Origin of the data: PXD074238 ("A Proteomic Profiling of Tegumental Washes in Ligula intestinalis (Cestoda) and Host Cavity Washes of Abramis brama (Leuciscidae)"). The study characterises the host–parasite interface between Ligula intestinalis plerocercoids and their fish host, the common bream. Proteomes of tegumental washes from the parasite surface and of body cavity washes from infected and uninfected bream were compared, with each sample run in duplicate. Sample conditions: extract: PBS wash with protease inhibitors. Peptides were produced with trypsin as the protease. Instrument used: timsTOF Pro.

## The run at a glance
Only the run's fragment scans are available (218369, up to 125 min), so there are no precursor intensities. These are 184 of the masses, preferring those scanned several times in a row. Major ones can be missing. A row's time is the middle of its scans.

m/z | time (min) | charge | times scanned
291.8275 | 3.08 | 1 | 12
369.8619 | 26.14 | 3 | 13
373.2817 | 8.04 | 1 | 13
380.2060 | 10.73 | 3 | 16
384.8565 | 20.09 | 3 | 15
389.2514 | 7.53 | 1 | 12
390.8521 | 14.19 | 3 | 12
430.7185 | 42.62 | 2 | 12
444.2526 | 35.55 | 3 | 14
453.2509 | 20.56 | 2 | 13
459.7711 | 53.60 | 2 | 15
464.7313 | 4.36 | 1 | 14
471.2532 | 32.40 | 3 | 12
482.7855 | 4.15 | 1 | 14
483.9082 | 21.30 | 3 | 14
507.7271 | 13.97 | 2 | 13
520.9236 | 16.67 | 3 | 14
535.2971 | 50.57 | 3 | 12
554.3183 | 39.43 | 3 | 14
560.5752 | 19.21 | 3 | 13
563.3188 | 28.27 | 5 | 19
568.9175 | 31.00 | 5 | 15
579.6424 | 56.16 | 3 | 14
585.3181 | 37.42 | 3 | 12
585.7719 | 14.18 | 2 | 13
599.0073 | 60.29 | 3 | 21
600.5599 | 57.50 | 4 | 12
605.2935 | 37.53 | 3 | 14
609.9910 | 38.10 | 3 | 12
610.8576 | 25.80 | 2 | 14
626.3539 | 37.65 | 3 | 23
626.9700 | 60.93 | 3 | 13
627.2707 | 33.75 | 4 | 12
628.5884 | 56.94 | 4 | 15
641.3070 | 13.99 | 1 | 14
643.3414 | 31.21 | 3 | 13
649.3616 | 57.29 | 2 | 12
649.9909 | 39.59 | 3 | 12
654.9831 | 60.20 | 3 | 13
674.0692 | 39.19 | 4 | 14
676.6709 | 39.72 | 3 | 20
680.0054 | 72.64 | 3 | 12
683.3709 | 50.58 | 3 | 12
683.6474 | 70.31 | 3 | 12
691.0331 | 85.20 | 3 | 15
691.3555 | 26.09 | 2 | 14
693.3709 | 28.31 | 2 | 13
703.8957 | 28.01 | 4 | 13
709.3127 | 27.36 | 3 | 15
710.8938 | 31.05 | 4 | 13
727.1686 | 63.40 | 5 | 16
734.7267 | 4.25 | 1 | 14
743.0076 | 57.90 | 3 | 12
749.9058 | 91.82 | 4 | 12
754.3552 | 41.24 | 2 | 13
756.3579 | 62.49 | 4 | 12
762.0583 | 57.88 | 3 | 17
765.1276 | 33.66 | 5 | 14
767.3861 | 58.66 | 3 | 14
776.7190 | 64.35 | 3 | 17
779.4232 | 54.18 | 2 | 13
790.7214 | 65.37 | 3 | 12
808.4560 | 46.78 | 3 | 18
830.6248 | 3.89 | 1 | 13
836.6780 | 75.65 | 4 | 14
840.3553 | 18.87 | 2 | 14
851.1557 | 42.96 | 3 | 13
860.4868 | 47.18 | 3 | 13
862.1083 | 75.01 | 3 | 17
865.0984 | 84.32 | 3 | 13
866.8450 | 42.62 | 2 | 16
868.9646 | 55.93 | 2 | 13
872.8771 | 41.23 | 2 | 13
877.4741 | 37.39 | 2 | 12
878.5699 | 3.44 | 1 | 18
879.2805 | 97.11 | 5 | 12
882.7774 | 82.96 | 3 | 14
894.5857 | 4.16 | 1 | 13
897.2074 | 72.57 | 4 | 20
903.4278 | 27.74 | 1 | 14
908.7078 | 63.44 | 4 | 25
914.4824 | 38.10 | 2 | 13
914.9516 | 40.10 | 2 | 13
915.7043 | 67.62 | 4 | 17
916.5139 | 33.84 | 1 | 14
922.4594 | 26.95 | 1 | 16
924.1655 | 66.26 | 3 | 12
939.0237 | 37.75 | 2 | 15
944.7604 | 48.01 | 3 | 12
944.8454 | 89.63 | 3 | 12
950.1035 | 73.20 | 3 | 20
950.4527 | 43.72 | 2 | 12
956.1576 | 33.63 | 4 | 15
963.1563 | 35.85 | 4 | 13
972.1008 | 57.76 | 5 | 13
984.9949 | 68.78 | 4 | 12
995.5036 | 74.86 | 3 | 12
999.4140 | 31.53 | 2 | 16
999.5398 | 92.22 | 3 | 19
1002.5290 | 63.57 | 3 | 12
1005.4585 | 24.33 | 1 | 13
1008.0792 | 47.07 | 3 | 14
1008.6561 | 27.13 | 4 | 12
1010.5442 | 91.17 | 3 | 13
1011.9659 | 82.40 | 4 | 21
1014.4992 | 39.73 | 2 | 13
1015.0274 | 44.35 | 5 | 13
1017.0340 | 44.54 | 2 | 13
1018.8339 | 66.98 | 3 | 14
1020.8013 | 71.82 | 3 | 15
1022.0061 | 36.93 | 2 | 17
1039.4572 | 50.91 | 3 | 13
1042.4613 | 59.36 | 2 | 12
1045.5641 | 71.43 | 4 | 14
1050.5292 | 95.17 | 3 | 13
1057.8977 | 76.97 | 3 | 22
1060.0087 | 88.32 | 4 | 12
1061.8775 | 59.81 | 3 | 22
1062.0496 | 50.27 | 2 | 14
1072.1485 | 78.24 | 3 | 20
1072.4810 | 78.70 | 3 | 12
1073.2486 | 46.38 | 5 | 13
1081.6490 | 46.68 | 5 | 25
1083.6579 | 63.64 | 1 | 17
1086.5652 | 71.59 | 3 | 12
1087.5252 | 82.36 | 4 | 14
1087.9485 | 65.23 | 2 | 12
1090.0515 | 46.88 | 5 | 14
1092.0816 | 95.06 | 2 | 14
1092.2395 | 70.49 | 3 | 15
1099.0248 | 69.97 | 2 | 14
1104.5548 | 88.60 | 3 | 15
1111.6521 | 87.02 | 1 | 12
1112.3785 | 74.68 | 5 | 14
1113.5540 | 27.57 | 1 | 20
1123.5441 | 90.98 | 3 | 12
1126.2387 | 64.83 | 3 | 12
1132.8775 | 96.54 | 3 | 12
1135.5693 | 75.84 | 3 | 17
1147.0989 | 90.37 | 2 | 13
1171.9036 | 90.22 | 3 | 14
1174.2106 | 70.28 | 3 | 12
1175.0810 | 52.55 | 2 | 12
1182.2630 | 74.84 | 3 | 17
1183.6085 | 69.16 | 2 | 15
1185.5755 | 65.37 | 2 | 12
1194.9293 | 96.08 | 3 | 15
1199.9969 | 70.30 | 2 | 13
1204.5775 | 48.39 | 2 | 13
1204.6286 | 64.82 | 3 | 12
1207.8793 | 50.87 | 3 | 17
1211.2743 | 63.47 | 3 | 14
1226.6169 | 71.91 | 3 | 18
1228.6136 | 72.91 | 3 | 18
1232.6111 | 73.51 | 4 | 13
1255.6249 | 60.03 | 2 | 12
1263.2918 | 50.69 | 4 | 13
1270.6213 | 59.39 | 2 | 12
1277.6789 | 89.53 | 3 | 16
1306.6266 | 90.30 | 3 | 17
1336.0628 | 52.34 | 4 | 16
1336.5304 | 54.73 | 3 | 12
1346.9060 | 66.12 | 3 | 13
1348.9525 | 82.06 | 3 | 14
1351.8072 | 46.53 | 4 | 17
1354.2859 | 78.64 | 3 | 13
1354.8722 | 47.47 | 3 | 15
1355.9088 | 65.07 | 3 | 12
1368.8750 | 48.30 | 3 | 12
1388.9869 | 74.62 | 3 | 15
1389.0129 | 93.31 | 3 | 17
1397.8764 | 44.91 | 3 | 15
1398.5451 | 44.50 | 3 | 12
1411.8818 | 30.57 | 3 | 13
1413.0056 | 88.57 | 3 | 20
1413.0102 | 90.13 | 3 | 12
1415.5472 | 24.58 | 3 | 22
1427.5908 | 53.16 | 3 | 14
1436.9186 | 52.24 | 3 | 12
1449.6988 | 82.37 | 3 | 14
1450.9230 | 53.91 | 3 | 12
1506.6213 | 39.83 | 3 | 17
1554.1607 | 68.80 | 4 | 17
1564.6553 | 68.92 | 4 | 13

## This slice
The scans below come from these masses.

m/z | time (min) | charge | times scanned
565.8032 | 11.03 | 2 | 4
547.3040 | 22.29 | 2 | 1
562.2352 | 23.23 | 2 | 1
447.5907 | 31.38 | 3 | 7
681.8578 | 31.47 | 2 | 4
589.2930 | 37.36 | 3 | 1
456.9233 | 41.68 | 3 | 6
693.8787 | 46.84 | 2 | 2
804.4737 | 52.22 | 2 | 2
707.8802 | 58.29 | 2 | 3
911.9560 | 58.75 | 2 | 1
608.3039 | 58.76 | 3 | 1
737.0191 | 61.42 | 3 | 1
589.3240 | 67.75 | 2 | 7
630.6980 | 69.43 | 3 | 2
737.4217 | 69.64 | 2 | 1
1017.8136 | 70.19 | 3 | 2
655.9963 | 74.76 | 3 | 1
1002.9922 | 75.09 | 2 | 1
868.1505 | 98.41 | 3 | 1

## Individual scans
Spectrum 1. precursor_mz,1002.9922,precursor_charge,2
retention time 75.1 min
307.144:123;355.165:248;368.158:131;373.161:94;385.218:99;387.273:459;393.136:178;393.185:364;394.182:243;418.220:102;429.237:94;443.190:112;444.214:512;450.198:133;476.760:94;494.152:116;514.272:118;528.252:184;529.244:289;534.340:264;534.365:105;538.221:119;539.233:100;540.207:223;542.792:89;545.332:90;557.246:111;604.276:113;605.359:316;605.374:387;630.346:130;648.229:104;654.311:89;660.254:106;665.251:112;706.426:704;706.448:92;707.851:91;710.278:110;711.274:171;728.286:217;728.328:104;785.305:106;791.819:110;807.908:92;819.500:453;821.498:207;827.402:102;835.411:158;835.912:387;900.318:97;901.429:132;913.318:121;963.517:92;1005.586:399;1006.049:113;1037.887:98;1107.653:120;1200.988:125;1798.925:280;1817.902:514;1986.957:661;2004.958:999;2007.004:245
Interpretation: STFGYGDGNTWLTAFVLR 0.99
Fragment matches:
706.426: y6
387.273: y3
819.500: y7
1005.586: y8
605.374: y5
534.340: y4
728.286: b7
393.136: internal GYGD
835.411: y15++
368.158: internal FGY
630.346: y11-H2O++
538.221: b5-H2O
710.278: b7-H2O
785.305: b8

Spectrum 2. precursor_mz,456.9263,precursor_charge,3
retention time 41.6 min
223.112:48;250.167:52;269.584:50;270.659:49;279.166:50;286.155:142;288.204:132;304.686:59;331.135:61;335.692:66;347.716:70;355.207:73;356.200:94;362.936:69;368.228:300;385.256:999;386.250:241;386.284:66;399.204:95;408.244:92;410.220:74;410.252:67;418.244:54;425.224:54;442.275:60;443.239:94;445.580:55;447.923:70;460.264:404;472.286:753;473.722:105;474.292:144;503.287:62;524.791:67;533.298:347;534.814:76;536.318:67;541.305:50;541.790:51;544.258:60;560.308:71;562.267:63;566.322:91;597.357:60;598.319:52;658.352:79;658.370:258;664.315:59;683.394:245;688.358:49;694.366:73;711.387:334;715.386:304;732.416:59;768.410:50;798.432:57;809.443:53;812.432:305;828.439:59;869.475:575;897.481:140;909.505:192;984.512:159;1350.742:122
Interpretation: (+27.99)-FKRPPGWSPLR 0.90
Fragment matches:
385.256: y3
472.286: y4
869.475: a7
460.264: b3
533.298: y9++
711.387: b6
812.432: y7
715.386: y6
368.228: y3-NH3
658.370: y5
909.505: y8
984.512: b8
286.155: b2-H2O
897.481: b7
288.204: y2
443.239: b3-NH3
356.200: b6++
694.366: b6-NH3
524.791: y9-NH3++
597.357: y10++
279.166: b4++

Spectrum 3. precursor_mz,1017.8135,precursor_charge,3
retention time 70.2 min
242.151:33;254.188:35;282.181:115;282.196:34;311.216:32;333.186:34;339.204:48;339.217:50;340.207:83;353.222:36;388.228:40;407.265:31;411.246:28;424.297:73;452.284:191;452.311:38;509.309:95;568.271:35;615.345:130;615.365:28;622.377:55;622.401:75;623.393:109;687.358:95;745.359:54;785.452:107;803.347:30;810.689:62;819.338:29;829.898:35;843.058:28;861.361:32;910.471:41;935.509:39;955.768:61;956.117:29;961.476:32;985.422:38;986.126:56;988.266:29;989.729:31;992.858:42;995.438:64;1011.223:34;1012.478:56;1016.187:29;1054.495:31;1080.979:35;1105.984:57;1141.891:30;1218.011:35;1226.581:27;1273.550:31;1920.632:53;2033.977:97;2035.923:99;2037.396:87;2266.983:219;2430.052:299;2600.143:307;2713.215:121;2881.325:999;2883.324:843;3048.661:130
Interpretation: VAPALGLYGSNMMEQTEVDHWLEFSAR 0.90
Fragment matches:
2881.325: y25
2600.143: y22
2430.052: y20
2266.983: y19
452.284: b5
615.345: internal PALGLY
2713.215: y23
282.181: internal PAL
785.452: b8
509.309: b6
622.401: b7
745.359: y12++
339.204: b4
333.186: y3
242.151: internal ALG

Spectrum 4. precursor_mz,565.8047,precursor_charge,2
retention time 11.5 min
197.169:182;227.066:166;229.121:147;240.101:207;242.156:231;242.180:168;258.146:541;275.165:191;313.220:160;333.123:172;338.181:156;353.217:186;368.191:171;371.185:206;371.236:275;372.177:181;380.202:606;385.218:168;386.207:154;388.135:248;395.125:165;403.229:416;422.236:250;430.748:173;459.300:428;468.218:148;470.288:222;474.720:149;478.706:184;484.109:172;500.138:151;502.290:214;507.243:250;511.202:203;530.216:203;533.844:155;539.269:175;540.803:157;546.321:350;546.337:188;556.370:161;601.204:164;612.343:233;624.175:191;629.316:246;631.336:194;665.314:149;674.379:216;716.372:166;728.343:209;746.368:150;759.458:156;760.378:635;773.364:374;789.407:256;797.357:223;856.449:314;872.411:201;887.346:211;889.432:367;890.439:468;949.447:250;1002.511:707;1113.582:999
Interpretation: KIEEEVQQK 0.99
Fragment matches:
1002.511: y8
760.378: y6
258.146: y2-NH3
403.229: y3
889.432: y7
856.449: b7
371.236: b3
388.135: internal EEE
629.316: b5
502.290: y4
872.411: y7-NH3
631.336: y5
353.217: b3-H2O
372.177: y6-NH3++
385.218: y3-H2O
386.207: y3-NH3

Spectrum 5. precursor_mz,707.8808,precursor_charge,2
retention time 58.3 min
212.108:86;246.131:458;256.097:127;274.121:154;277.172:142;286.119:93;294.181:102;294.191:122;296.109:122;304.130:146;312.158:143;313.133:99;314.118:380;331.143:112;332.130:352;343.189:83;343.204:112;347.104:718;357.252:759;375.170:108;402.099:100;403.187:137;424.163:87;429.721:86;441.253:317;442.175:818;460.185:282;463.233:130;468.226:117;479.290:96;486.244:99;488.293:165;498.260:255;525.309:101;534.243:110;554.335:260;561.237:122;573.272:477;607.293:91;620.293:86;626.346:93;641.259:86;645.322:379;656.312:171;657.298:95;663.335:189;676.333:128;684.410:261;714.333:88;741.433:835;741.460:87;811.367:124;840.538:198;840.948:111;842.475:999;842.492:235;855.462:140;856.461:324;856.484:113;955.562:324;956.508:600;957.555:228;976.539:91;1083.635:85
Interpretation: (+27.99)-MATQLTGPVMPIK 0.90
Fragment matches:
842.475: y8
741.433: y7
442.175: b4-H2O
357.252: y3
573.272: b5
314.118: b3-H2O
332.130: b3
955.562: y9
441.253: internal VMPI
460.185: b4
684.410: y6
656.312: b6-H2O
488.293: y4
304.130: a3
811.367: b8-NH3
657.298: b6-NH3
1083.635: y10

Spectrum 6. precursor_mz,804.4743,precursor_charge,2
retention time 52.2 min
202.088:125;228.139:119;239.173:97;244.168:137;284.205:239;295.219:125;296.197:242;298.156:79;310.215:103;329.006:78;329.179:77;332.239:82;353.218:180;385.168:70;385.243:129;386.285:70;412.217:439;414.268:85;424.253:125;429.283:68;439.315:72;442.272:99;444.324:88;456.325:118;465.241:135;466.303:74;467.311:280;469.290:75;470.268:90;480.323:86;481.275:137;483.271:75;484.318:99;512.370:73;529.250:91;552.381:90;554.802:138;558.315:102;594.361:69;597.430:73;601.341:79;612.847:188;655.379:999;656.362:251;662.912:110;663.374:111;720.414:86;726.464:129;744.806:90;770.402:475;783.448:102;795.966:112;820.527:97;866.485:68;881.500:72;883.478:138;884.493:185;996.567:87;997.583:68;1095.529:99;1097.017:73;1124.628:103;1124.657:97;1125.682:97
Interpretation: GLLTVQILDPEGKPK 0.99
Fragment matches:
655.379: y6
770.402: y7
412.217: internal PEGK
883.478: y8
244.168: y2
385.243: b4
795.966: prec-NH3++
1124.628: y10
558.315: y5
484.318: b5
820.527: b8-H2O
996.567: y9
329.179: internal TVQ
466.303: b5-H2O
594.361: b6-H2O
429.283: y4

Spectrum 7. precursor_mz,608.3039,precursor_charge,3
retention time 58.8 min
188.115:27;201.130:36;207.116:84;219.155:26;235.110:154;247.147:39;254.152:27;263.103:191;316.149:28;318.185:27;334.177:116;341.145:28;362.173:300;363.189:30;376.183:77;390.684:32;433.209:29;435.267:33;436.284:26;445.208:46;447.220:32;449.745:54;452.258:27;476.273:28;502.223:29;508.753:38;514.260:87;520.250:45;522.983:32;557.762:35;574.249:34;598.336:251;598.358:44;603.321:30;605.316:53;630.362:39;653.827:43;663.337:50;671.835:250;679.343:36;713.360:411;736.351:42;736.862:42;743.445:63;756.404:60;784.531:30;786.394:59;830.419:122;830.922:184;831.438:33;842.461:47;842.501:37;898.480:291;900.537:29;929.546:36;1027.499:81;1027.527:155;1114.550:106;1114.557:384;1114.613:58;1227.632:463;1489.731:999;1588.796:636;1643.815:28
Interpretation: YAVFDLSEGKDYLFR 0.99
Fragment matches:
1489.731: y12
1588.796: y13
1227.632: y10
713.360: y5
362.173: internal VFD
898.480: y7
598.336: y4
671.835: y11++
263.103: internal FD
830.922: y14++ M+1
1027.527: y8
235.110: b2
830.419: y14++
334.177: b3
1114.550: y9
514.260: y8++
207.116: a2
376.183: internal FDL
786.394: y13-NH3++
449.745: y7++
605.316: y10-H2O++
736.862: y12-NH3++
736.351: y12-H2O++
435.267: y3
433.209: internal AVFD
316.149: internal DLS

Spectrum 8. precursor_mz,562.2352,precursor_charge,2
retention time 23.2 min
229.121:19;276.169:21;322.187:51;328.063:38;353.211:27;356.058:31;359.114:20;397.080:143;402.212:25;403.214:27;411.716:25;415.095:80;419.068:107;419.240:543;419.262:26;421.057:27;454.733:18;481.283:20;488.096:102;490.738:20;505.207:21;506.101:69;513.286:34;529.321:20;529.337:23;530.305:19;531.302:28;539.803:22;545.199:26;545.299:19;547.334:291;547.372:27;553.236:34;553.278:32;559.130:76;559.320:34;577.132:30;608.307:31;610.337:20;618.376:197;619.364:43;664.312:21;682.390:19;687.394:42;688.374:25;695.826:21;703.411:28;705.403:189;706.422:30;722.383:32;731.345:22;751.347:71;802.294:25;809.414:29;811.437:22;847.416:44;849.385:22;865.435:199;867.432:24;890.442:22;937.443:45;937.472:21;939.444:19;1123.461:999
Interpretation: C(+39.99)DC(+57.02)SAKPFR 0.90
Fragment matches:
1123.461: prec
419.240: y3
547.334: y4
865.435: y7
618.376: y5
705.403: y6
419.068: b3
488.096: b4-H2O
559.130: b5-H2O
506.101: b4
322.187: y2
847.416: y7-H2O
687.394: y6-H2O
553.236: prec-H2O++
577.132: b5
353.211: y6++
402.212: y3-NH3
802.294: b7
688.374: y6-NH3
529.321: y4-H2O
490.738: y8++
530.305: y4-NH3

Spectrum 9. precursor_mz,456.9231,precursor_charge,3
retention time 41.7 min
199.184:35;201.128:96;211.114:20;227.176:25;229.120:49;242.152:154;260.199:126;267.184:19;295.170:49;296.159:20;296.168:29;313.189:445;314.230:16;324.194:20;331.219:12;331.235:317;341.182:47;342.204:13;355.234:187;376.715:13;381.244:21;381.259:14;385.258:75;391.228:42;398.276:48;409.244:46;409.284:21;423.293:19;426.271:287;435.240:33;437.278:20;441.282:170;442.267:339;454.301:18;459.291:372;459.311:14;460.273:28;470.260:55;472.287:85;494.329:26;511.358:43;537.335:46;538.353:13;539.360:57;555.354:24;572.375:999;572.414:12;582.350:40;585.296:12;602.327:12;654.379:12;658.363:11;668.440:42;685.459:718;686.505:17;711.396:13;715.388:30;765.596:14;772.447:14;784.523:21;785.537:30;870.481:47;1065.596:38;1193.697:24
The same neutral mass and time as scan 2, whose b3, b6, y3, y4, y5 and y6 are here too. So this is probably the same peptide, although on its own this scan gives no match.
Interpretation: none found

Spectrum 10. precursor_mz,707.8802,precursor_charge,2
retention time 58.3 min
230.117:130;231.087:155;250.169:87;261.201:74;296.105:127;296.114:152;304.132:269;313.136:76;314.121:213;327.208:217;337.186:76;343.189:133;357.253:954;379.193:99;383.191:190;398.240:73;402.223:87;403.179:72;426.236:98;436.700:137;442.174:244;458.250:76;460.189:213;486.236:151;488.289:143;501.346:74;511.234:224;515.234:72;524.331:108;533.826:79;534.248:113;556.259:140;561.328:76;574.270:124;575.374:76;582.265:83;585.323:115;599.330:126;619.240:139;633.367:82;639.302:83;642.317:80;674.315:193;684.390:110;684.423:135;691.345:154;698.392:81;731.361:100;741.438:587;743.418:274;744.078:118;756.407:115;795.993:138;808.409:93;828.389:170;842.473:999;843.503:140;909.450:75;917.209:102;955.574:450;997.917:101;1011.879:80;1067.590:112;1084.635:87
Same precursor as scan 5 and at about the same time. Shared peaks include that scan's b4, y3, y4, y6, y7, y8 and y9.
Interpretation: (+27.99)-MATQLTGPVMPIK 0.80; or anything else 0.20
Fragment matches:
842.473: y8
357.253: y3
741.438: y7
955.574: y9
304.132: a3
442.174: b4-H2O
314.121: b3-H2O
460.189: b4
674.315: b6
828.389: b8
488.289: y4
684.423: y6
230.117: internal TQ
909.450: b9-H2O

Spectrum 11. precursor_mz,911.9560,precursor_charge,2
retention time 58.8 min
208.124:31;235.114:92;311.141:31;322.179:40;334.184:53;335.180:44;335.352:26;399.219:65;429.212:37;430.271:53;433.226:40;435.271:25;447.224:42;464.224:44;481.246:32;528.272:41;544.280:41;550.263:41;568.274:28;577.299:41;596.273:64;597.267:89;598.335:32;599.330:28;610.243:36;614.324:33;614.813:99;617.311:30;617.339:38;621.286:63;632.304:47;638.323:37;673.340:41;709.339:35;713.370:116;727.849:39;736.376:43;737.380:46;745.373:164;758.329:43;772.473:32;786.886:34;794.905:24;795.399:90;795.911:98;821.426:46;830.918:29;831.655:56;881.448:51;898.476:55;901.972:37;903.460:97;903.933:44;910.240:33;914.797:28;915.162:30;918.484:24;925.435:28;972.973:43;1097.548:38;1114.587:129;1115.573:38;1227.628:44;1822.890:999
Same neutral mass as scan 7, at another charge and at about the same time. Recurring here: that scan's y3, y4, y5, y7 and y10.
Interpretation: YAVFDLSEGKDYLFR 0.99
Fragment matches:
745.373: y12++
713.370: y5
596.273: b5
898.476: y7
881.448: y7-NH3
821.426: y14-H2O++
1227.628: y10
736.376: y12-H2O++
614.324: y10++
598.335: y4
481.246: b4
568.274: a5
925.435: b8
435.271: y3
794.905: y13++

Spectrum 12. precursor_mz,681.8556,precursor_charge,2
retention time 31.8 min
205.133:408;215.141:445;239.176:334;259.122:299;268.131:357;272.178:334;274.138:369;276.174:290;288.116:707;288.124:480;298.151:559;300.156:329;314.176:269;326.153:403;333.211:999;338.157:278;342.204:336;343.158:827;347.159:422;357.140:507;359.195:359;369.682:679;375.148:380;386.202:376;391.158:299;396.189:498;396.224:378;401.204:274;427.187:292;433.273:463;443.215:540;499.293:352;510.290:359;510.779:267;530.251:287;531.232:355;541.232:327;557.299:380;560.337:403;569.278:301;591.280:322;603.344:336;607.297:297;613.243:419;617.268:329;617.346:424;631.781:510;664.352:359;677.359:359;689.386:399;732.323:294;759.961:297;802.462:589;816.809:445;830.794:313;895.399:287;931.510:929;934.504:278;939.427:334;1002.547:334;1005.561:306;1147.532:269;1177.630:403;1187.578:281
Interpretation: SVSSAEIEVQSVK 0.99
Fragment matches:
333.211: y3
931.510: y8
343.158: b4-H2O
802.462: y7
560.337: y5
689.386: y6
274.138: b3
1002.547: y9

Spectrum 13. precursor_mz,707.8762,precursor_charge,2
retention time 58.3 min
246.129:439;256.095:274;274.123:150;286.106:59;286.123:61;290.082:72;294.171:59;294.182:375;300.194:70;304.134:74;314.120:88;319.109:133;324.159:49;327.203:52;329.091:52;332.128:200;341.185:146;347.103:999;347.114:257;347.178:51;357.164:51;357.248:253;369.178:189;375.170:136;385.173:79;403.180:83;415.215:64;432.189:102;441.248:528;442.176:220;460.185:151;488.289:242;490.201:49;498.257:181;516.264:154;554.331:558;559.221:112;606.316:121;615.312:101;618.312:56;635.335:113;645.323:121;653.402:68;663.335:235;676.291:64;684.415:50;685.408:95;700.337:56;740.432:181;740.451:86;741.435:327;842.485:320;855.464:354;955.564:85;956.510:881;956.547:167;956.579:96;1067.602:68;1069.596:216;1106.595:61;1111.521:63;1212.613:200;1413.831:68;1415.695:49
Same precursor as scan 5 and at about the same time. Recurring here: that scan's b3, b4, y3, y4, y6, y7, y8 and y9.
Interpretation: (+27.99)-MATQLTGPVMPIK 0.85; or anything else 0.15
Fragment matches:
741.435: y7
842.485: y8
357.248: y3
488.289: y4
442.176: b4-H2O
332.128: b3
460.185: b4
432.189: a4
314.120: b3-H2O
955.564: y9
304.134: a3
684.415: y6

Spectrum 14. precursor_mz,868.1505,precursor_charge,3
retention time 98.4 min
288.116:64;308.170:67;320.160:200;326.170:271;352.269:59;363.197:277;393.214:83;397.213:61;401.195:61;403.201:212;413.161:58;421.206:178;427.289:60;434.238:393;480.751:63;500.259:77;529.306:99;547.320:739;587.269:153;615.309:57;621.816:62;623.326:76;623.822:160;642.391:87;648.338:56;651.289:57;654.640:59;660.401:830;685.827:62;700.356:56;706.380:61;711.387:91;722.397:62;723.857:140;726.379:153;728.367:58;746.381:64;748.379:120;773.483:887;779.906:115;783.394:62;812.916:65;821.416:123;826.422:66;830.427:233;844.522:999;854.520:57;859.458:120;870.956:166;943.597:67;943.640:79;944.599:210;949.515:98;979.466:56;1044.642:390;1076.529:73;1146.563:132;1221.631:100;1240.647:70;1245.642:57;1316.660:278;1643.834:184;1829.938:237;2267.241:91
Interpretation: VGYTPEVLTDAVAELTVALLLATSR 0.99
Fragment matches:
844.522: y8
773.483: y7
660.401: y6
547.320: y5
434.238: y4
1044.642: y10
1316.660: b13
363.197: y3
326.170: internal PEV
1829.938: b18
403.201: b4-H2O
320.160: b3
421.206: b4
1146.563: b11
859.458: b8
529.306: y5-H2O
642.391: y6-H2O
393.214: a4
500.259: b5-H2O
943.597: y9
288.116: internal TDA
746.381: b7
728.367: b7-H2O
1245.642: b12

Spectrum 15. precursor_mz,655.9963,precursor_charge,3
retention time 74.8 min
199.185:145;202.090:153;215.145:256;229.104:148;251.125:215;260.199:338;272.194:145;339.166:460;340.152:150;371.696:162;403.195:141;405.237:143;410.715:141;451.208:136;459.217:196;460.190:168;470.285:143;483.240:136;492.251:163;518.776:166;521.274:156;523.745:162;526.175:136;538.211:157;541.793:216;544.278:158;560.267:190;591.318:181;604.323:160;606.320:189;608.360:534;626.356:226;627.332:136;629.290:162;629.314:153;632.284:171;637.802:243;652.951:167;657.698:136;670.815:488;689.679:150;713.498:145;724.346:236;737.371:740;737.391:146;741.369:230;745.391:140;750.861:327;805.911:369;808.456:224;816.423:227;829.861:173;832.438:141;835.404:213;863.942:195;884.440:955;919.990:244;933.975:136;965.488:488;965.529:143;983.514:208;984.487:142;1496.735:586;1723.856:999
Interpretation: ELNLRPMEVFMC(+57.02)SVLK 0.99
Fragment matches:
1723.856: y14
884.440: y7
737.371: y6
1496.735: y12
608.360: b5-H2O
670.815: y11++
965.488: b8-H2O
339.166: b3-H2O
260.199: y2
626.356: b5
541.793: b9++
983.514: b8
606.320: y5
492.251: b8++
538.211: internal VFMC(+57.02)
340.152: b3-NH3
483.240: b8-H2O++
526.175: internal FMC(+57.02)S

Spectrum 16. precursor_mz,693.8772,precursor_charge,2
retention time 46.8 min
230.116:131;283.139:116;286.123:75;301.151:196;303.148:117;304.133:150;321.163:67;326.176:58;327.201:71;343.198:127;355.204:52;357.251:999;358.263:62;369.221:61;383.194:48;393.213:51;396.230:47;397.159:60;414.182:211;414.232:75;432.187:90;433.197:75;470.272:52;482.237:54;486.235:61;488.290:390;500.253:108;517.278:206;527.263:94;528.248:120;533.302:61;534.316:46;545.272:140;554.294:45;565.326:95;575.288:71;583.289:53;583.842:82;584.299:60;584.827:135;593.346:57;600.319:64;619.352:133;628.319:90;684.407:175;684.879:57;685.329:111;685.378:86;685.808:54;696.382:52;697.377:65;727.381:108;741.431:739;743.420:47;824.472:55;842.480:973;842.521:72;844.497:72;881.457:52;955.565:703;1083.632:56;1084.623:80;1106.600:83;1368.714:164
Against scan 13, the neutral mass is about 28.00 Da lighter. The peaks in common include scan 13's y3, y4, y6, y7, y8 and y9. Moved by the same mass: that scan's b3 to 304.133, b4 to 432.187.
Interpretation: MATQLTGPVMPIK 0.99
Fragment matches:
357.251: y3
842.480: y8
741.431: y7
955.565: y9
488.290: y4
414.182: b4-H2O
517.278: a5
301.151: internal ATQ
684.407: y6
304.133: b3
545.272: b5
619.352: y12-H2O++
343.198: internal TQL
528.248: b5-NH3
283.139: internal ATQ-H2O
685.329: b7-H2O
527.263: b5-H2O
628.319: b6-H2O
432.187: b4
685.378: prec-NH3++
583.842: y11-H2O++
286.123: b3-H2O
414.232: internal ATQL
533.302: y10-H2O++
684.879: prec-H2O++
1083.632: y10
824.472: y8-H2O
881.457: b9-H2O

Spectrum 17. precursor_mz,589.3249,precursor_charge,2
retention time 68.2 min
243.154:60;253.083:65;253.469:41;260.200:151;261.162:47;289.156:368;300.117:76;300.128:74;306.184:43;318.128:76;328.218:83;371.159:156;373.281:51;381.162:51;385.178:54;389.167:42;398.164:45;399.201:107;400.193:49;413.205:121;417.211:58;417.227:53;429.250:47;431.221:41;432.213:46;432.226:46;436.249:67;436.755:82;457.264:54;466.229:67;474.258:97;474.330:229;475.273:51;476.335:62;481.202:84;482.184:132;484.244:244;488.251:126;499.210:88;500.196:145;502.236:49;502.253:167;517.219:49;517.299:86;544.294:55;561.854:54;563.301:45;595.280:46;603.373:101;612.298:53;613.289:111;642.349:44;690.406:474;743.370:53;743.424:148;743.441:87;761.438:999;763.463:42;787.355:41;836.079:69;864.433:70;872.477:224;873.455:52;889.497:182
Interpretation: none found

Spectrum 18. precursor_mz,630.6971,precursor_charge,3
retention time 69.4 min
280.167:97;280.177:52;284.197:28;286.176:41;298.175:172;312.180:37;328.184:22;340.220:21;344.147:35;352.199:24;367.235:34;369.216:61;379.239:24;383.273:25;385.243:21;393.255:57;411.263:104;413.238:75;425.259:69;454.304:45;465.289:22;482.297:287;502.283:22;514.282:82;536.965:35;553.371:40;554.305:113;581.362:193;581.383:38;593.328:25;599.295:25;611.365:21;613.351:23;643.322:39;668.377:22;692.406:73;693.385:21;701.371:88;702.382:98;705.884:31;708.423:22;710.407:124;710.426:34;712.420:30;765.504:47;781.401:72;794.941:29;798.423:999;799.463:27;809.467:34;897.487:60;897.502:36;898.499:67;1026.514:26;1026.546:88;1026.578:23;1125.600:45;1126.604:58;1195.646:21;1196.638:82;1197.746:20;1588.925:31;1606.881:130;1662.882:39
Interpretation: ALVPVTIAVEVPFELHR 0.99
Fragment matches:
798.423: y6
482.297: internal PVTIA
581.362: b6
298.175: internal PVT
1606.881: y14
554.305: y4
701.371: y5
1026.546: y8
1196.638: y10
413.238: internal IAVE
781.401: y6-NH3
425.259: y3
897.487: y7
1126.604: y9 M+1
1125.600: y9
286.176: internal TIA
553.371: a6
312.180: y2
705.884: y12++
794.941: y14-H2O++
284.197: b3
328.184: internal VEV
385.243: internal VTIA

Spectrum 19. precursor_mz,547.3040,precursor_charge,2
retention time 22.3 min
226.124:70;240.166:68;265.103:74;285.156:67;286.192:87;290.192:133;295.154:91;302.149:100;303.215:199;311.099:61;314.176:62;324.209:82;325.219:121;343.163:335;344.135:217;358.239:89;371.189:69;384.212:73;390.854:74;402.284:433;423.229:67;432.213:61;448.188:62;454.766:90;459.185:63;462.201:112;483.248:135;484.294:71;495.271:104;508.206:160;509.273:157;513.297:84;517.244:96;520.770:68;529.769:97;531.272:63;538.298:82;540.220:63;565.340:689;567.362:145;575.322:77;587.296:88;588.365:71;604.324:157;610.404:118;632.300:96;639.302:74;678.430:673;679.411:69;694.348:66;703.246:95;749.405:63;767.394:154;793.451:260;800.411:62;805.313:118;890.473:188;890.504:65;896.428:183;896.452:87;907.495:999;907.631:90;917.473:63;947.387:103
Interpretation: SVNDLYVKR 0.98
Fragment matches:
907.495: y7
565.340: y4
678.430: y5
402.284: y3
343.163: internal NDL
793.451: y6
303.215: y2
890.473: y7-NH3
495.271: y8-NH3++
286.192: y2-NH3
538.298: prec-H2O++

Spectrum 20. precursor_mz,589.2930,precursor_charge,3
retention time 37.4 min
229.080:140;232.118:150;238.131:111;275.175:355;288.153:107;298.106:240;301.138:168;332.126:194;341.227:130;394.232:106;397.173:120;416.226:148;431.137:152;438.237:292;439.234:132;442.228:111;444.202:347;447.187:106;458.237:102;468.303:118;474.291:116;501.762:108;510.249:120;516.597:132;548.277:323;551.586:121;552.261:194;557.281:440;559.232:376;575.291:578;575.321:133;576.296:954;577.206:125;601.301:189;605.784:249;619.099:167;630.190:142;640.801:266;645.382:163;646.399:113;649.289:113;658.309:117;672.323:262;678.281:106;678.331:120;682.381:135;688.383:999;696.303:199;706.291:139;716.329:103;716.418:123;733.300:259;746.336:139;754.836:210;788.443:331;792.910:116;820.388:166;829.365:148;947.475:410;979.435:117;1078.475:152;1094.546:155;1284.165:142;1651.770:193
Interpretation: LKDDADFC(+57.02)IIHYAGK 0.90
Fragment matches:
688.383: y6
575.291: y5
275.175: y3
438.237: y4
1078.475: b9
746.336: b12++
658.309: b6
288.153: y5++

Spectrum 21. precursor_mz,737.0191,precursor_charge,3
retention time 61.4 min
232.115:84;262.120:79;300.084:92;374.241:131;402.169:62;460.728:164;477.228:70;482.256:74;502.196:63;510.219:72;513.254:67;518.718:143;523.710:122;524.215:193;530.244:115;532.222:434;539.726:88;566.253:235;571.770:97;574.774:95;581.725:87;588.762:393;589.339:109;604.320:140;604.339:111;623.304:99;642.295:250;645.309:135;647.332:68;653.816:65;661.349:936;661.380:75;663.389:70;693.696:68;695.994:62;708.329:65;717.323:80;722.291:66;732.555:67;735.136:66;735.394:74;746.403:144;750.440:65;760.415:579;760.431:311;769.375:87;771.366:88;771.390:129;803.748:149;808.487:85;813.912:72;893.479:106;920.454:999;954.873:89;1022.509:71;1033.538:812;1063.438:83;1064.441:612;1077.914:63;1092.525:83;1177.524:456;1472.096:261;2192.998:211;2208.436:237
Interpretation: SVNHGFC(+57.02)FNILC(+57.02)VGETGLGK 0.90
Fragment matches:
920.454: y9
661.349: y7
1033.538: y10
760.415: y8
532.222: b9++
588.762: b10++
642.295: b6
460.728: y9++
645.309: b11++
374.241: y4
523.710: b9-NH3++
604.339: y6
1063.438: b9
262.120: internal FN
477.228: b5-H2O

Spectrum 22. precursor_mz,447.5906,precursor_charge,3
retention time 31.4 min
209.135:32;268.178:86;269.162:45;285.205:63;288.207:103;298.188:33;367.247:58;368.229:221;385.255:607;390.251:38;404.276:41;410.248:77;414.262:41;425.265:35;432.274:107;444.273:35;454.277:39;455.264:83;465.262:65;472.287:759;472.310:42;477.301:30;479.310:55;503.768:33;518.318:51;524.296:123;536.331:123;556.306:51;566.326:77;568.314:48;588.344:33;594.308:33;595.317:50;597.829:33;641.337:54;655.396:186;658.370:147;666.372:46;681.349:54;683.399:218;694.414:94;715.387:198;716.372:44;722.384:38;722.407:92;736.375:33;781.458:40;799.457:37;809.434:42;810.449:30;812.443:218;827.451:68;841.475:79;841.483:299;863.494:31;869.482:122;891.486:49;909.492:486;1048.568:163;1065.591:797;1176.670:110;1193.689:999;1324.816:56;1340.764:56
Compared with scan 2, the neutral mass is about 28.01 Da lighter. Shared peaks include scan 2's y2, y3, y4, y5, y6, y7 and y8. Moved by the same mass: that scan's b7 to 869.482.
Interpretation: FKRPPGWSPLR 0.99
Fragment matches:
1193.689: y10
1065.591: y9
472.287: y4
385.255: y3
909.492: y8
841.483: a7
368.229: y3-NH3
812.443: y7
683.399: b6
715.387: y6
1048.568: y9-NH3
658.370: y5
524.296: y9-H2O++
869.482: b7
1176.670: y10-NH3
432.274: b3
288.207: y2
455.264: y4-NH3
285.205: internal KR
367.247: y3-H2O
1340.764: prec
479.310: internal KRPP
641.337: y5-NH3
891.486: y8-H2O
666.372: b6-NH3
404.276: a3
414.262: b3-H2O
454.277: y4-H2O
588.344: y10-H2O++

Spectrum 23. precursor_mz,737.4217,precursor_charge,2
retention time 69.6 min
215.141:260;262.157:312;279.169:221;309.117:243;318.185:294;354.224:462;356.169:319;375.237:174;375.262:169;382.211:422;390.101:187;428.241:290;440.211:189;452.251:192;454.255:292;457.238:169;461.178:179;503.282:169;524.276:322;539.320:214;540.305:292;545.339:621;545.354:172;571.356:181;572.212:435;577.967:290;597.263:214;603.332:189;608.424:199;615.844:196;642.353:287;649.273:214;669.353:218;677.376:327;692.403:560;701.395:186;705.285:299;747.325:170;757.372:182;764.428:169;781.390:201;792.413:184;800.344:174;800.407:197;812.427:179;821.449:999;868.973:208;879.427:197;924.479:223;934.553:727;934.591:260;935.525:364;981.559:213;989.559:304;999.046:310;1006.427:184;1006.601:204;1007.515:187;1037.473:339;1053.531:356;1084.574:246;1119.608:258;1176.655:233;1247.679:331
Interpretation: no confident match

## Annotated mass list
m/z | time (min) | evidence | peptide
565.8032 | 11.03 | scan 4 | KIEEEVQQK
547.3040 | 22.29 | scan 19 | SVNDLYVKR
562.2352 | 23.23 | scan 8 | C(+39.99)DC(+57.02)SAKPFR
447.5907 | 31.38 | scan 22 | FKRPPGWSPLR
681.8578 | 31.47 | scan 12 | SVSSAEIEVQSVK
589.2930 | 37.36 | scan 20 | LKDDADFC(+57.02)IIHYAGK
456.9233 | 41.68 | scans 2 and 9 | (+27.99)-FKRPPGWSPLR
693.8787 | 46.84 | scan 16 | MATQLTGPVMPIK
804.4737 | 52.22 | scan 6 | GLLTVQILDPEGKPK
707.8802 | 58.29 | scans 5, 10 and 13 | (+27.99)-MATQLTGPVMPIK
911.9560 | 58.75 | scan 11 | YAVFDLSEGKDYLFR
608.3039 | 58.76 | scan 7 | YAVFDLSEGKDYLFR
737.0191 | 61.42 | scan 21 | SVNHGFC(+57.02)FNILC(+57.02)VGETGLGK
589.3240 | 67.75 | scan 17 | unassigned
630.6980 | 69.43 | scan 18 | ALVPVTIAVEVPFELHR
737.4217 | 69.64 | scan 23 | unassigned
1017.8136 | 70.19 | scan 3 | VAPALGLYGSNMMEQTEVDHWLEFSAR
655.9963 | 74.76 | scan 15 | ELNLRPMEVFMC(+57.02)SVLK
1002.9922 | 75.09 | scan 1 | STFGYGDGNTWLTAFVLR
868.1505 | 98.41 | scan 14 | VGYTPEVLTDAVAELTVALLLATSR